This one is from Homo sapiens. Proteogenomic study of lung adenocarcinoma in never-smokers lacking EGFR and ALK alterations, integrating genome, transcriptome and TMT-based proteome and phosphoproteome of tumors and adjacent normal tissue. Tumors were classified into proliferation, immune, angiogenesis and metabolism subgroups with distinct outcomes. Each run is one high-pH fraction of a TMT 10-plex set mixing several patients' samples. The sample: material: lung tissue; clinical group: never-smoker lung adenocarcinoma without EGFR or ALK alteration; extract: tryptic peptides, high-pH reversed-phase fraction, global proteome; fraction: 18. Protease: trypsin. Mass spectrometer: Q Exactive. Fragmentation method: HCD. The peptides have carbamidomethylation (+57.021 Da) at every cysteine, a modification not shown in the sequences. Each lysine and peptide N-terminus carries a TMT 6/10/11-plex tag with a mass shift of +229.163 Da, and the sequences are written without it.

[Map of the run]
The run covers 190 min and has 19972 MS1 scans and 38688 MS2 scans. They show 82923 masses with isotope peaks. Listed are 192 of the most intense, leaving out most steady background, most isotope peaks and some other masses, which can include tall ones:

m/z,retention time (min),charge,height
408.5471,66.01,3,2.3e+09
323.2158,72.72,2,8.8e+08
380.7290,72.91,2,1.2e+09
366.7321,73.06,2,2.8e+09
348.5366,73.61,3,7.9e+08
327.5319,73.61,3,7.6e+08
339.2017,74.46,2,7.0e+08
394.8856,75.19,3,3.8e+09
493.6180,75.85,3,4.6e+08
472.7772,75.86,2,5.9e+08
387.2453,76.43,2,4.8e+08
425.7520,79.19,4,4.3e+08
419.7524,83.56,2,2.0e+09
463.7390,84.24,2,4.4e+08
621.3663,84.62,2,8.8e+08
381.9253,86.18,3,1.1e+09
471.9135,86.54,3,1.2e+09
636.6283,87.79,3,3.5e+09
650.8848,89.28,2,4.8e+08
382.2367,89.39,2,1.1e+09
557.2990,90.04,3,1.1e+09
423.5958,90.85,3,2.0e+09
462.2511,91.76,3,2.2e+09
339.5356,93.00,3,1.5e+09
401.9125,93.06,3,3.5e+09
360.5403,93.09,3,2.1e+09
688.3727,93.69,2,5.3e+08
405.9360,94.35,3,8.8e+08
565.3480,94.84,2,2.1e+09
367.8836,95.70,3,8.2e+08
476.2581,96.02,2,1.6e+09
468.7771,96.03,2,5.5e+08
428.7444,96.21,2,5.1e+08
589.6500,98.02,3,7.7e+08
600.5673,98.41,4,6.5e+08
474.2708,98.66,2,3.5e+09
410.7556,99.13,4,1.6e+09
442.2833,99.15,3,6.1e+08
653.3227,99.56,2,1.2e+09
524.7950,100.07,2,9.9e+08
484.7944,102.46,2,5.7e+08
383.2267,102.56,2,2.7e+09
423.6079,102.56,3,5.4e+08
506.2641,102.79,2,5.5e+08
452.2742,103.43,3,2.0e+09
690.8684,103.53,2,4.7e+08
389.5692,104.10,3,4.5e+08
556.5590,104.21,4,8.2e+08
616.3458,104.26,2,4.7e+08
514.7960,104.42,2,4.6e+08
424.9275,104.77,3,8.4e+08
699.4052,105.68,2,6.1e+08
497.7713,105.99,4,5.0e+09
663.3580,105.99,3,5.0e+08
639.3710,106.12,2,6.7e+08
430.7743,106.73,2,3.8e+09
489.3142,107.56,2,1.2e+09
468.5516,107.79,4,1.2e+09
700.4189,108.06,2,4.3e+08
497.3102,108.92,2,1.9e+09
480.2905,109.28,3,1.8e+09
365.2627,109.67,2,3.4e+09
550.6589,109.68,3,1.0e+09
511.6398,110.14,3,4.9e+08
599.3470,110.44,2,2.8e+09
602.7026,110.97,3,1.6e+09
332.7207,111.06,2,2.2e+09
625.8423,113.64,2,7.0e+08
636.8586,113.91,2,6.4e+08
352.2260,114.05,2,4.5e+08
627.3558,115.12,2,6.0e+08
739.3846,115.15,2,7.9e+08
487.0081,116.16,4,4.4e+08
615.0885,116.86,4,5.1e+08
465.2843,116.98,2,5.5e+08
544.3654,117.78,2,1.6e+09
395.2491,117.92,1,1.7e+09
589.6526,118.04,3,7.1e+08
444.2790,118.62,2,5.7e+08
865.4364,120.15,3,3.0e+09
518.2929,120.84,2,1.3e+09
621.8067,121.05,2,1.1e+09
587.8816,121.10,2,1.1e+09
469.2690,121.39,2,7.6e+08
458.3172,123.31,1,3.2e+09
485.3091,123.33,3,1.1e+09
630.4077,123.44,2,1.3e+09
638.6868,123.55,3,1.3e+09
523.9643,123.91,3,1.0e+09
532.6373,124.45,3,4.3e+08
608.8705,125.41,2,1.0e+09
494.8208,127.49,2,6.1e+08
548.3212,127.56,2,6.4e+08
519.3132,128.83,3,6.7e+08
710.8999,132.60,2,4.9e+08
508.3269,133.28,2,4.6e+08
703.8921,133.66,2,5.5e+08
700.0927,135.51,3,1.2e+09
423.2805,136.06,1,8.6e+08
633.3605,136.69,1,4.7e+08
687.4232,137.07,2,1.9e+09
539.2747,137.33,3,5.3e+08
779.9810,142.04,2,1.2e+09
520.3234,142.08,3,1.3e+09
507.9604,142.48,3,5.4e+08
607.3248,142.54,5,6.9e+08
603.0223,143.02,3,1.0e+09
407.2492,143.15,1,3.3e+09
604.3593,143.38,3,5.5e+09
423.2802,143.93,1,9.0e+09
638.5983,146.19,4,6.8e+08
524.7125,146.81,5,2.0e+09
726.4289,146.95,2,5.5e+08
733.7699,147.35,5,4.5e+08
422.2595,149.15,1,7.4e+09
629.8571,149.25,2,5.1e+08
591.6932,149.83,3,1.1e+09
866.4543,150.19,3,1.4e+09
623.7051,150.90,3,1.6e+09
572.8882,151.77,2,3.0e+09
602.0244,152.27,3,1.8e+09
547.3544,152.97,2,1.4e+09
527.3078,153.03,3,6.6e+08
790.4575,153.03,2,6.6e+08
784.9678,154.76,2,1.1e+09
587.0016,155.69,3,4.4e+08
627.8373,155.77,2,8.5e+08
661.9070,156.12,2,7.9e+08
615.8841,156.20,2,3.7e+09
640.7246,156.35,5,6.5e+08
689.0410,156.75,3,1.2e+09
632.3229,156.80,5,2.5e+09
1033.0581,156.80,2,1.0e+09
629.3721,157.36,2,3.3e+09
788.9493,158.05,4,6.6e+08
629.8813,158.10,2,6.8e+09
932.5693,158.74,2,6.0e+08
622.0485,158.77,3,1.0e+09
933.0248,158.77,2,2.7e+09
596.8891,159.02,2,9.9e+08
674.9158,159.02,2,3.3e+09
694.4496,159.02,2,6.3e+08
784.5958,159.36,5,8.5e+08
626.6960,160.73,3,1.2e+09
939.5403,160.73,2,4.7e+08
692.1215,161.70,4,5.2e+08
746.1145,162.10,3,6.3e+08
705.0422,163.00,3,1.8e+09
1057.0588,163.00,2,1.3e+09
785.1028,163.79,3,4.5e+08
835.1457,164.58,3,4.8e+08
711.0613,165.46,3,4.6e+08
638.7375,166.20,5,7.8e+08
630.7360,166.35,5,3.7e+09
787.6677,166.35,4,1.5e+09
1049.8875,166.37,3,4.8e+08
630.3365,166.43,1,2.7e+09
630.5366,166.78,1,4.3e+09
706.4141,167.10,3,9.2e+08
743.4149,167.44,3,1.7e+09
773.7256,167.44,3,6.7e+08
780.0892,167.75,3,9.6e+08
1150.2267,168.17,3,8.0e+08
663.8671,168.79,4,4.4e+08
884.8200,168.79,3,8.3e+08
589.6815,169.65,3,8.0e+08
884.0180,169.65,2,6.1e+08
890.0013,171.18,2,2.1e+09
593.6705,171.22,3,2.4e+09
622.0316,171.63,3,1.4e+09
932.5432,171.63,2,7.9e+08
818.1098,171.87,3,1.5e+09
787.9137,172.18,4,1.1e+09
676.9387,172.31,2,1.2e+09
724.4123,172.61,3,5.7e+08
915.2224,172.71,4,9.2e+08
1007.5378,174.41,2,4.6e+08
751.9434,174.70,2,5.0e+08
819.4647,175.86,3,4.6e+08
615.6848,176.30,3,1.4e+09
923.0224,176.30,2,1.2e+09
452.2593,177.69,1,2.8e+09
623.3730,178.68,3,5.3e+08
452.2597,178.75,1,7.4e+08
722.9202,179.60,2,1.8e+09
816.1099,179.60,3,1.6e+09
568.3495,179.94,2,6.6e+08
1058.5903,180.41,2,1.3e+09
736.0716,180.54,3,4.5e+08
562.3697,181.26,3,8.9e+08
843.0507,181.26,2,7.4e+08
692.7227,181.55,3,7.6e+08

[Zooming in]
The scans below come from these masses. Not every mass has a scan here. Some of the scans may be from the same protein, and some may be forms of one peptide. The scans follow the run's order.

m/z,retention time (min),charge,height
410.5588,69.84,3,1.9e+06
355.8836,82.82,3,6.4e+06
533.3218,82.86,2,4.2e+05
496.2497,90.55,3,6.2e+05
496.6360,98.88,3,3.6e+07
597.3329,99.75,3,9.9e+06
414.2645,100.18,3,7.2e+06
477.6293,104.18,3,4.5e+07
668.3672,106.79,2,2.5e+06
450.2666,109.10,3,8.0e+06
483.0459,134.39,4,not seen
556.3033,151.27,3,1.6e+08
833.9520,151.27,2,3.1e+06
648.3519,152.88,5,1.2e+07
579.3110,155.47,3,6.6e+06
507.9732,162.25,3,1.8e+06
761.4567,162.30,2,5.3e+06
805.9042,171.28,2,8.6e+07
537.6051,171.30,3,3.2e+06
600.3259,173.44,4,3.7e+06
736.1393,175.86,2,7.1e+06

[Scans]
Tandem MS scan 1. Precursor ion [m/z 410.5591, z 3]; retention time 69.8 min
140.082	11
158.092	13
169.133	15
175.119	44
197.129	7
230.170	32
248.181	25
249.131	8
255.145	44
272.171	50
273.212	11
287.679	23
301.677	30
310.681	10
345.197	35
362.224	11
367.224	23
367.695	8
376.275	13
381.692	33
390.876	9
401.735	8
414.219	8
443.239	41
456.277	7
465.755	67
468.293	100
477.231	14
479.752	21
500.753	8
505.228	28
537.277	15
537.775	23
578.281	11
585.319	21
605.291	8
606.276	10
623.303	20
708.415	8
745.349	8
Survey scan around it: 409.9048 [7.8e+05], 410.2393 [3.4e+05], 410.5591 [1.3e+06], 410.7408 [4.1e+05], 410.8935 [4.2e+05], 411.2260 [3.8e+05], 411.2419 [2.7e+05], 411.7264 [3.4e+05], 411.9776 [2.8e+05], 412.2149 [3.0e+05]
Explained peaks:
mz,ion
175.119,y1 +R
272.171,y2 +P
468.293,y4 +PV
443.239,y7 2+ +CTR
345.197,b1 +D
505.228,b2 +C
606.276,b3 +T
381.692,b4 2+ +R
479.752,b6 2+ +PV
158.092,y1-NH3
255.145,y2-NH3
708.415,y6-NH3
745.349,b4-NH3
477.231,a2
578.281,a3
169.133,internal PV-CO
197.129,internal PV
230.170,tag ion
Proposed sequence: DCTRPVPR
Assignment confidence: near certain, 99%
Other candidates: none in contention
From: A disintegrin and metalloproteinase with thrombospondin motifs 4 (ADAMTS4, O75173)

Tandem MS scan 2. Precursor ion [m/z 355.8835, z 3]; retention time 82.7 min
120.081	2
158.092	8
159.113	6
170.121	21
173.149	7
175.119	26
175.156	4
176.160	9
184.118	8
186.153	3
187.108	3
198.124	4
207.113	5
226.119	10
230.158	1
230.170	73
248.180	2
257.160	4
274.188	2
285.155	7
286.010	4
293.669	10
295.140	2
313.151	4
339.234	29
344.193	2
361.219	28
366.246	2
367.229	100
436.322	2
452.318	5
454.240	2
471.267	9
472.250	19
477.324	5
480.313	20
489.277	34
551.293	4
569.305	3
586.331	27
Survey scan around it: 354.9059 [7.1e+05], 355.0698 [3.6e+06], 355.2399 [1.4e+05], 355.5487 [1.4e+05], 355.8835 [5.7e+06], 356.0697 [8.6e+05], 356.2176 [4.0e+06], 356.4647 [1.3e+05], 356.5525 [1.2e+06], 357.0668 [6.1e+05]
Explained peaks:
mz,ion
175.119,y1 +R
274.188,y2 +V
361.219,y3 +S
489.277,y4 +Q
586.331,y5 +P
293.669,y5 2+
367.229,b1 +H
184.118,b1 2+
480.313,b2 +L
158.092,y1-NH3
257.160,y2-NH3
344.193,y3-NH3
471.267,y4-H2O
472.250,y4-NH3
569.305,y5-NH3
285.155,y5-NH3 2+
339.234,a1
452.318,a2
159.113,internal SV-CO
187.108,internal SV
198.124,internal PQ-CO
226.119,internal PQ
295.140,internal PQS-H2O
313.151,internal PQS
230.170,tag ion
Proposed sequence: HLPQSVR
Assignment confidence: near certain, 99%
Other candidates: none in contention
From: Pre-mRNA-processing factor 6 (PRPF6, O94906)

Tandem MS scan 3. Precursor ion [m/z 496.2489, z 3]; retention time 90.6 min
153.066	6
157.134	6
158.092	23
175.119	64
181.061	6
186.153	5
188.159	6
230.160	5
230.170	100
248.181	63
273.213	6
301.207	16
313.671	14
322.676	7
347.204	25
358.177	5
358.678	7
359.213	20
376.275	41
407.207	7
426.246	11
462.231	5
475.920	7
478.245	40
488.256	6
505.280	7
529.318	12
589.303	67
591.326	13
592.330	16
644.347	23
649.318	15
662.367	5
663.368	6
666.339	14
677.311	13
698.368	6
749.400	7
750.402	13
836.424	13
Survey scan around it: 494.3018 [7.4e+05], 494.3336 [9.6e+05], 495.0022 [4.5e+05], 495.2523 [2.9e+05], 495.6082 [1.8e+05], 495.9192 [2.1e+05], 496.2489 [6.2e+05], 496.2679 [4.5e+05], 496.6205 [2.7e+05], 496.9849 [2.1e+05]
Explained peaks: no ion series assigned
Proposed sequence: no reliable match

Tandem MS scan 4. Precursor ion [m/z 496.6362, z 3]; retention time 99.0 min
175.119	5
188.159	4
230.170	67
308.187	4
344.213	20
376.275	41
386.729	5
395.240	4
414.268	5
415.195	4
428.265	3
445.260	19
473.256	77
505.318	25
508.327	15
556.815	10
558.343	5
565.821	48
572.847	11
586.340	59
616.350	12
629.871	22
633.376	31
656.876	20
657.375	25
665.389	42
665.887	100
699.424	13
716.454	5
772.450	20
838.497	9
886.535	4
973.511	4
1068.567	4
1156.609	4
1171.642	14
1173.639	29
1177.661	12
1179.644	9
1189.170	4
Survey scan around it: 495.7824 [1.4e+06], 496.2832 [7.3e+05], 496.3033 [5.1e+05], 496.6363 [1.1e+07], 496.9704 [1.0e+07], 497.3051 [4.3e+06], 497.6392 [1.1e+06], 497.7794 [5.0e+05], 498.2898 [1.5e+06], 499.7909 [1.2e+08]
Explained peaks:
mz,ion
376.275,y1 +K
505.318,y2 +E
633.376,y3 +Q
395.240,y4 2+ +R
508.327,y6 2+ +LI
572.847,y7 2+ +E
344.213,b1 +N
473.256,b2 +E
586.340,b3 +L
699.424,b4 +I
428.265,b5 2+ +R
556.815,b7 2+ +QE
616.350,y3-NH3
308.187,y3-H2O 2+
772.450,y4-NH3
386.729,y4-NH3 2+
838.497,b5-NH3
445.260,a2
558.343,a3
230.170,tag ion
Proposed sequence: NELIRQEK
Assignment confidence: near certain, 99%
Other candidates: none in contention
From: Spectrin beta chain, non-erythrocytic 1 (SPTBN1, Q01082) (or a close relative)

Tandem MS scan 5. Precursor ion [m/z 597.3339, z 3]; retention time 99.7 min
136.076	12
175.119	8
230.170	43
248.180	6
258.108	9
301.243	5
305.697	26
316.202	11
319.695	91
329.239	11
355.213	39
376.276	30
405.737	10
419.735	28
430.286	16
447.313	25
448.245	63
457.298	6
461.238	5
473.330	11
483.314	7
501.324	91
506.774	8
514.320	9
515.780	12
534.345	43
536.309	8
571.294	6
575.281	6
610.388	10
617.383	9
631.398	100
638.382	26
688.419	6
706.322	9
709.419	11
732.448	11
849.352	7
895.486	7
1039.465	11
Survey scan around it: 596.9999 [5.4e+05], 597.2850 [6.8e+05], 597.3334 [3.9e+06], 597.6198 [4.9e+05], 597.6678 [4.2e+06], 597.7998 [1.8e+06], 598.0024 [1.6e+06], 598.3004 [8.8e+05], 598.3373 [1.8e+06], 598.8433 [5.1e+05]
Explained peaks:
mz,ion
376.276,y1 +K
447.313,y2 +A
534.345,y3 +S
631.398,y4 +P
316.202,y4 2+
732.448,y5 +T
329.239,b1 +V
430.286,b2 +T
501.324,b3 +A
638.382,b4 +H
319.695,b4 2+
709.419,b5 +A
355.213,b5 2+
419.735,b6 2+ +E
895.486,b7 +G
448.245,b7 2+
483.314,b3-H2O
571.294,b9-H2O 2+
301.243,a1
473.330,a3
610.388,a4
258.108,internal AEG
136.076,immonium Y
230.170,tag ion
Proposed sequence: VTAHAEGYTPSAK
Assignment confidence: near certain, 99%
Other candidates: none in contention
From: Adipocyte enhancer-binding protein 1 (AEBP1, Q8IUX7)

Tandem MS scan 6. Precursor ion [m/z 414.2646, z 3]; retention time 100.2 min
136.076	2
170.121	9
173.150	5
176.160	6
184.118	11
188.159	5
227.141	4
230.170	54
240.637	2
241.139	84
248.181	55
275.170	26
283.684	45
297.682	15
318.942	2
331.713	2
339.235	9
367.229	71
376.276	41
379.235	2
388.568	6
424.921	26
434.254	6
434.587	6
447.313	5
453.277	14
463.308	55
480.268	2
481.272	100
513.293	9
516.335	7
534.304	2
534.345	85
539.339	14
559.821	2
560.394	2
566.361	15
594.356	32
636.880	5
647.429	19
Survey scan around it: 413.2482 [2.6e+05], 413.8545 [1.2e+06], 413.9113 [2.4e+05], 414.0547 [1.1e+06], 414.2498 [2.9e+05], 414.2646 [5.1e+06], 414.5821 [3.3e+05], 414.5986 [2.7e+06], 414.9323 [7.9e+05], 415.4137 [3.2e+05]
Explained peaks:
mz,ion
376.276,y1 +K
463.308,y2 +S
534.345,y3 +A
647.429,y4 +L
367.229,b1 +H
184.118,b1 2+
481.272,b2 +N
241.139,b2 2+
594.356,b3 +L
297.682,b3 2+
516.335,y3-H2O
339.235,a1
453.277,a2
566.361,a3
230.170,tag ion
Proposed sequence: HNLLASK
Assignment confidence: near certain, 99%
Other candidates: none in contention
From: Spectrin beta chain, non-erythrocytic 1 (SPTBN1, Q01082)

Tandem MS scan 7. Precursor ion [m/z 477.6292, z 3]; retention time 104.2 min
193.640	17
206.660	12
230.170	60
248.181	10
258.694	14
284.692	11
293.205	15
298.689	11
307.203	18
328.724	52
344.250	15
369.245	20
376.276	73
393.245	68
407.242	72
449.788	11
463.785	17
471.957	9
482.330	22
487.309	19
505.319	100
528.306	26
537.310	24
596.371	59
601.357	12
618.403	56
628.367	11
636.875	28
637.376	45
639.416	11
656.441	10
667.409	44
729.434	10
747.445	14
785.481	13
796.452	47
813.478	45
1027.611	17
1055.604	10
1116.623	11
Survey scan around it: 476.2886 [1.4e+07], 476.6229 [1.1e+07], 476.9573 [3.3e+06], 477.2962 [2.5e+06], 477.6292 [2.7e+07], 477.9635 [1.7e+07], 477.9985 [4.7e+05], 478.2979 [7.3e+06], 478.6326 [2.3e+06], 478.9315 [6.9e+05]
Explained peaks:
mz,ion
376.276,y1 +K
505.319,y2 +E
618.403,y3 +I
747.445,y4 +E
193.640,b1 2+ +R
307.203,b3 2+ +IN
813.478,b5 +AE
407.242,b5 2+
463.785,b6 2+ +I
1055.604,b7 +E
528.306,b7 2+
487.309,y2-H2O
729.434,y4-H2O
482.330,b2-NH3
596.371,b3-NH3
298.689,b3-NH3 2+
667.409,b4-NH3
796.452,b5-NH3
785.481,a5
1027.611,a7
471.957,precursor-NH3 3+
230.170,tag ion
Proposed sequence: RINAEIEK
Assignment confidence: near certain, 99%
Other candidates: none in contention
From: Guanine nucleotide-binding protein subunit alpha-11 (GNA11, P29992)

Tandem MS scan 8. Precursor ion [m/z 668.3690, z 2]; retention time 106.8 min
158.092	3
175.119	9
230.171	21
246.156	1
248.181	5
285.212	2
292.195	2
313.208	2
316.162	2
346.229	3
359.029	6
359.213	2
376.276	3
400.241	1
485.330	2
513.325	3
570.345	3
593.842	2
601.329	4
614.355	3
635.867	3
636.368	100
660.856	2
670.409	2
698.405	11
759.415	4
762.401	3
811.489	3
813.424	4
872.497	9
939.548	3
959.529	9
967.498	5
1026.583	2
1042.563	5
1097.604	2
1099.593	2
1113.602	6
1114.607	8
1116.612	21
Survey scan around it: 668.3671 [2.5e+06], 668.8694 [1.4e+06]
Explained peaks:
mz,ion
175.119,y1 +R
246.156,y2 +A
759.415,y7
872.497,y8 +L
959.529,y9 +S
762.401,b5
158.092,y1-NH3
316.162,y3-NH3
400.241,b2-CH4SO
513.325,b3-CH4SO
570.345,b4-CH4SO
698.405,b5-CH4SO
811.489,b6-CH4SO
939.548,b7-CH4SO
1026.583,b8-CH4SO
636.368,precursor-CH4SO 2+
230.171,tag ion
Proposed sequence: M(+15.99)SLGQLQSAR
Assignment confidence: very likely, 90%
Other candidates: none in contention
From: LIM and cysteine-rich domains protein 1 (LMCD1, Q9NZU5)

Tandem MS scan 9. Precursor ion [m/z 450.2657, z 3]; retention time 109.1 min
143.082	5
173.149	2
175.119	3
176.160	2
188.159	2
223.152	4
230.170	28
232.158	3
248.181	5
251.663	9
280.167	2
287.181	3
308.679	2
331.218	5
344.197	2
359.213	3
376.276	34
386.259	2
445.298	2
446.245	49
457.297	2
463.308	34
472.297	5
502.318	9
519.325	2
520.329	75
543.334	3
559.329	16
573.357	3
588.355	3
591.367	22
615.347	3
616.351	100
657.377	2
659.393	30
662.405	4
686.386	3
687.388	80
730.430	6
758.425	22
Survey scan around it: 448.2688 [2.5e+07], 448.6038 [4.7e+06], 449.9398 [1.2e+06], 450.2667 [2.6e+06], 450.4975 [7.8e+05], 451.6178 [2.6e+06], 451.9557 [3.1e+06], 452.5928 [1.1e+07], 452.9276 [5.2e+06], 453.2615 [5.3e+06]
Explained peaks:
mz,ion
376.276,y1 +K
463.308,y2 +S
232.158,y2 2+
520.329,y3 +G
591.367,y4 +A
662.405,y5 +A
331.218,b1 +T
446.245,b2 +D
559.329,b3 +L
616.351,b4 +G
687.388,b5 +A
758.425,b6 +A
445.298,y2-H2O
223.152,y2-H2O 2+
502.318,y3-H2O
251.663,y3-H2O 2+
573.357,y4-H2O
287.181,y4-H2O 2+
588.355,a4
659.393,a5
730.430,a6
143.082,internal AA
230.170,tag ion
Proposed sequence: TDLGAAAGSK
Assignment confidence: near certain, 99%
Other candidates: none in contention
From: H/ACA ribonucleoprotein complex subunit 2 (NHP2, Q9NX24)

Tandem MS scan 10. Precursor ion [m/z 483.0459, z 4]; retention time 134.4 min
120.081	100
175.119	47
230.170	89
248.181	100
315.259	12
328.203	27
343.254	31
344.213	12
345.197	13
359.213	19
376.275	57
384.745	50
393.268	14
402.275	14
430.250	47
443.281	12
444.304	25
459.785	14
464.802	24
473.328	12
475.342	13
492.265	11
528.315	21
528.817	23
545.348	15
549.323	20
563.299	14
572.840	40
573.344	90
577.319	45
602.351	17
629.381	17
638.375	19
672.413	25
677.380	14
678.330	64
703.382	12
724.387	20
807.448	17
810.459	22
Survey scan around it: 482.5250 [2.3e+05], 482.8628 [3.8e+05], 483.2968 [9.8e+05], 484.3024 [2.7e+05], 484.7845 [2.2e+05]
Explained peaks:
mz,ion
376.275,y1 +K
475.342,y2 +V
343.254,b1 +L
577.319,b9 2+
677.380,b11 2+ +TV
638.375,b4-NH3
315.259,a1
230.170,tag ion
Proposed sequence: LNTPMGPGRTVVVK with an M+2 precursor
Assignment confidence: likely, 80%
Other candidates: none in contention
From: Galectin-8 (LGALS8, O00214), if the peptide is right

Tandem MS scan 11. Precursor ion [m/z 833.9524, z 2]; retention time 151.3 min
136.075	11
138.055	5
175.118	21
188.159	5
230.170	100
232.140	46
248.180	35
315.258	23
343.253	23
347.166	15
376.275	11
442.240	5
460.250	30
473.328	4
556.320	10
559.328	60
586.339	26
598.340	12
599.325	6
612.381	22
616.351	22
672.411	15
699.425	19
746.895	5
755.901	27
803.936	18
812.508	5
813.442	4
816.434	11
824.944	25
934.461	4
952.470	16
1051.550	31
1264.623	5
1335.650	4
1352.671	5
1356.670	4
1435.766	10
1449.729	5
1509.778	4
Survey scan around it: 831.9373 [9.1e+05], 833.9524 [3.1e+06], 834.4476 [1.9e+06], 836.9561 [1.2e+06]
Explained peaks:
mz,ion
175.118,y1 +R
232.140,y2 +G
347.166,y3 +D
616.351,y5 +LR
343.253,b1 +I
559.328,b3 +TD
672.411,b4 +L
1051.550,b7 +YTD
1435.766,b10 +LRD
746.895,b11 2+ +G
598.340,y5-H2O
599.325,y5-NH3
315.258,a1
824.944,precursor-H2O 2+
442.240,internal LRDG
136.075,immonium Y
230.170,tag ion
Proposed sequence: ITDLYTDLRDGR
Assignment confidence: near certain, 99%
Other candidates: none in contention
From: Spectrin beta chain, non-erythrocytic 1 (SPTBN1, Q01082)

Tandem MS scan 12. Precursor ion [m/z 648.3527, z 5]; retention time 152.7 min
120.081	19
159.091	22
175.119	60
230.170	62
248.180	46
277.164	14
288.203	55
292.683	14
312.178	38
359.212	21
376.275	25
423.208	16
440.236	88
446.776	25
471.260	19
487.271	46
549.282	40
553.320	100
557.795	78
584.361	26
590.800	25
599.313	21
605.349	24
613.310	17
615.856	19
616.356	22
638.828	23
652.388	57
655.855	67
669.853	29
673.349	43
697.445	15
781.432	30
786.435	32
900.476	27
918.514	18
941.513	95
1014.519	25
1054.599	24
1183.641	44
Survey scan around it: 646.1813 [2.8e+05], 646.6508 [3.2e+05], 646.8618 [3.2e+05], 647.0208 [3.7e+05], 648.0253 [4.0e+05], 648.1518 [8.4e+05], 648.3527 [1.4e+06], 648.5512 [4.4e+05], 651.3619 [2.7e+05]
Explained peaks:
mz,ion
175.119,y1 +R
312.178,y2 +H
440.236,y3 +Q
553.320,y4 +I
277.164,y4 2+
652.388,y5 +V
781.432,y6 +E
359.212,b1 +E
487.271,b2 +Q
673.349,b3 +W
786.435,b4 +L
900.476,b5 +N
1014.519,b6 +N
423.208,y3-NH3
584.361,internal PEK
697.445,internal IPEK
941.513,internal PEKLED
159.091,immonium W
230.170,tag ion
Proposed sequence: EQWLNNM(+15.99)QIPEKLEDLEVIQHR with an M+1 precursor
Assignment confidence: likely, 75%
Other candidates: EQWLNNMQIP(+15.99)EKLEDLEVIQHR with an M+1 precursor, long shot, 10%
From: Spectrin beta chain, non-erythrocytic 1 (SPTBN1, Q01082)

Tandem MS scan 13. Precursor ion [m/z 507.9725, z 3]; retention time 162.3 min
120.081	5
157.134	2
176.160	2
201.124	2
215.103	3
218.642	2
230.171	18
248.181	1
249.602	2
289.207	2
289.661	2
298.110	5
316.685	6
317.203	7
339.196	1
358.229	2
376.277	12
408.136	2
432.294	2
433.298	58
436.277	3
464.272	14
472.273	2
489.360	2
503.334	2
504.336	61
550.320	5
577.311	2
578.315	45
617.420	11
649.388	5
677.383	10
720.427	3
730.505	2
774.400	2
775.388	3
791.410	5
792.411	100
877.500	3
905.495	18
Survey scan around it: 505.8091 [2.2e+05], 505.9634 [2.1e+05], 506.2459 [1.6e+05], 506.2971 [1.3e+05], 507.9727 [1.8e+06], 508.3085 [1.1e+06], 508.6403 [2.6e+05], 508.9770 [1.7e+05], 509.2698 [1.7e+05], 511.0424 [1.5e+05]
Explained peaks:
mz,ion
376.277,y1 +K
433.298,y2 +G
504.336,y3 +A
617.420,y4 +L
730.505,y5 +L
317.203,b1 +S
464.272,b2 +F
578.315,b3 +N
677.383,b4 +V
792.411,b5 +D
905.495,b6 +L
774.400,b5-H2O
775.388,b5-NH3
289.207,a1
436.277,a2
550.320,a3
649.388,a4
877.500,a6
215.103,internal VD
120.081,immonium F
230.171,tag ion
Proposed sequence: SFNVDLLAGK
Assignment confidence: near certain, 99%
Other candidates: none in contention
From: Galectin-8 (LGALS8, O00214)

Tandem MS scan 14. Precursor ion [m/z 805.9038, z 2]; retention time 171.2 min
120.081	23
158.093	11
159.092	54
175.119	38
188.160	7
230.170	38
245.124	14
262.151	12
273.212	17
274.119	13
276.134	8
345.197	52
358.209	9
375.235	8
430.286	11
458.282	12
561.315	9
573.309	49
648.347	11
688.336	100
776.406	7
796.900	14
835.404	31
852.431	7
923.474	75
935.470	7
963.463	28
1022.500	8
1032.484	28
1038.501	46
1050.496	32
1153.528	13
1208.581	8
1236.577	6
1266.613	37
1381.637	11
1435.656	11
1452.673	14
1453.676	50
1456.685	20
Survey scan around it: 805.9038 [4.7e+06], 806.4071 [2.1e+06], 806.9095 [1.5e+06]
Explained peaks:
mz,ion
175.119,y1 +R
262.151,y2 +S
375.235,y3 +L
561.315,y4 +W
648.347,y5 +S
776.406,y6 +Q
923.474,y7 +F
1038.501,y8 +D
1153.528,y9 +D
1266.613,y10 +L
345.197,b1 +D
458.282,b2 +L
573.309,b3 +D
688.336,b4 +D
835.404,b5 +F
963.463,b6 +Q
1050.496,b7 +S
1236.577,b8 +W
158.093,y1-NH3
245.124,y2-NH3
358.209,y3-NH3
1032.484,b7-H2O
430.286,a2
935.470,a6
1022.500,a7
1208.581,a8
796.900,precursor-H2O 2+
274.119,internal SW
276.134,internal FQ
120.081,immonium F
159.092,immonium W
230.170,tag ion
Proposed sequence: DLDDFQSWLSR
Assignment confidence: near certain, 99%
Other candidates: none in contention
From: Spectrin beta chain, non-erythrocytic 1 (SPTBN1, Q01082)

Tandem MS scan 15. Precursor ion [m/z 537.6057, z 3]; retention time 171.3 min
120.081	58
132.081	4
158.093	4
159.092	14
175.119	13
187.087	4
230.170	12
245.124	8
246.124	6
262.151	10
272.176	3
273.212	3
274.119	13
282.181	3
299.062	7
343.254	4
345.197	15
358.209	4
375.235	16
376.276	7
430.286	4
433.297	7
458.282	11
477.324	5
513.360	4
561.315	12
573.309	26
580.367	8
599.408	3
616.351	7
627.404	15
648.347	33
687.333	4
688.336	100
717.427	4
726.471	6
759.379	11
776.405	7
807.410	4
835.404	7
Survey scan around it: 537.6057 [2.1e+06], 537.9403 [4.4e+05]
Same neutral mass as scan 14, in a different charge state and at about the same time. Recurring here: scan 14's b4, b5, y1, y2, y3, y4, y5 and y6.
Explained peaks:
mz,ion
175.119,y1 +R
262.151,y2 +S
375.235,y3 +L
561.315,y4 +W
648.347,y5 +S
776.405,y6 +Q
345.197,b1 +D
458.282,b2 +L
573.309,b3 +D
688.336,b4 +D
835.404,b5 +F
158.093,y1-NH3
245.124,y2-NH3
358.209,y3-NH3
759.379,y6-NH3
430.286,a2
807.410,a5
246.124,internal SW-CO
274.119,internal SW
120.081,immonium F
159.092,immonium W
230.170,tag ion
Proposed sequence: DLDDFQSWLSR
Assignment confidence: near certain, 99%
Other candidates: none in contention
From: Spectrin beta chain, non-erythrocytic 1 (SPTBN1, Q01082)

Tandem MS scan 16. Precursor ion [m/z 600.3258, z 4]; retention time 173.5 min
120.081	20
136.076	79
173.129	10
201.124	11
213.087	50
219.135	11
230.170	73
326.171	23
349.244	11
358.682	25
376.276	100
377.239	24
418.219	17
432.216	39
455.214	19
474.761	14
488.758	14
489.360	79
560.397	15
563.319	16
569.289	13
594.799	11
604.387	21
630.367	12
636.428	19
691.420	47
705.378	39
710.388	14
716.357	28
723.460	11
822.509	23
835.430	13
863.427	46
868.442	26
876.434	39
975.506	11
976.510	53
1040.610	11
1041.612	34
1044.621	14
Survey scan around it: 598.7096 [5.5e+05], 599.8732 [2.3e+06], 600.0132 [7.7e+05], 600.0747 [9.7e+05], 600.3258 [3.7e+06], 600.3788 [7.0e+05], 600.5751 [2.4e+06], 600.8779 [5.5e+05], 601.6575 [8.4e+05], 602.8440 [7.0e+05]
Explained peaks:
mz,ion
376.276,y1 +K
489.360,y2 +I
604.387,y3 +D
691.420,y4 +S
569.289,b3 +DHS
716.357,b4 +F
358.682,b4 2+
863.427,b5 +F
432.216,b5 2+
976.510,b6 +I
488.758,b6 2+
594.799,b8 2+ +PD
835.430,a5
173.129,internal LS-CO
201.124,internal LS
213.087,internal PD
326.171,internal IPD
455.214,internal PDIE
120.081,immonium F
136.076,immonium Y
230.170,tag ion
Proposed sequence: DHSFFIPDIEYLSDIK with an M+1 precursor
Assignment confidence: near certain, 99%
Other candidates: none in contention
From: Cytoplasmic 60S subunit biogenesis factor ZNF622 (ZNF622, Q969S3)

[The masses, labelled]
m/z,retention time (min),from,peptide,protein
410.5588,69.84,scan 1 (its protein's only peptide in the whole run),DCTRPVPR,ADAMTS4 (rests on one peptide)
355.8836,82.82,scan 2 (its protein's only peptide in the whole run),HLPQSVR,PRPF6 (rests on one peptide)
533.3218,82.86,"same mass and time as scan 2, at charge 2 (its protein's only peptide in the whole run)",HLPQSVR,PRPF6 (rests on one peptide)
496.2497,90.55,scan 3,unassigned,-
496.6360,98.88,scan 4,NELIRQEK,SPTBN1 (or a close relative)
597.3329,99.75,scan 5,VTAHAEGYTPSAK,AEBP1
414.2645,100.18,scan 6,HNLLASK,SPTBN1
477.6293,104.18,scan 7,RINAEIEK,GNA11
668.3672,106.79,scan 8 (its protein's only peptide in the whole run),M(+15.99)SLGQLQSAR,LMCD1 (rests on one peptide)
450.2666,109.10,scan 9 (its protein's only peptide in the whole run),TDLGAAAGSK,NHP2 (rests on one peptide)
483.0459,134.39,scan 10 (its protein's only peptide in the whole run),LNTPMGPGRTVVVK with an M+2 precursor (uncertain),"LGALS8, if the peptide is right (rests on one peptide)"
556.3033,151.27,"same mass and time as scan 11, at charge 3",ITDLYTDLRDGR,SPTBN1
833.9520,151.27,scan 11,ITDLYTDLRDGR,SPTBN1
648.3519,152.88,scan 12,EQWLNNM(+15.99)QIPEKLEDLEVIQHR with an M+1 precursor (site uncertain),SPTBN1
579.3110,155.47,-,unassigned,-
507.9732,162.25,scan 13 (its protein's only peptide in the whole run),SFNVDLLAGK,LGALS8 (rests on one peptide)
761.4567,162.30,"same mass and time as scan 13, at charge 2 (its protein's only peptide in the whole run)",SFNVDLLAGK,LGALS8 (rests on one peptide)
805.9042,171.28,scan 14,DLDDFQSWLSR,SPTBN1
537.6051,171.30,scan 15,DLDDFQSWLSR,SPTBN1
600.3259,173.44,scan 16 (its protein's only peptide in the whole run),DHSFFIPDIEYLSDIK with an M+1 precursor,ZNF622 (rests on one peptide)
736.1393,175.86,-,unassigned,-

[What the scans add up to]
- Scans 4, 6, 11, 12, 14 and 15: 5 peptides of Spectrin beta chain, non-erythrocytic 1 (SPTBN1, Q01082). These scans cover residues 75-86, 412-419, 869-890, 1070-1080 and 1479-1485 of its 2364 residues. 1 of the peptides could also come from a close relative.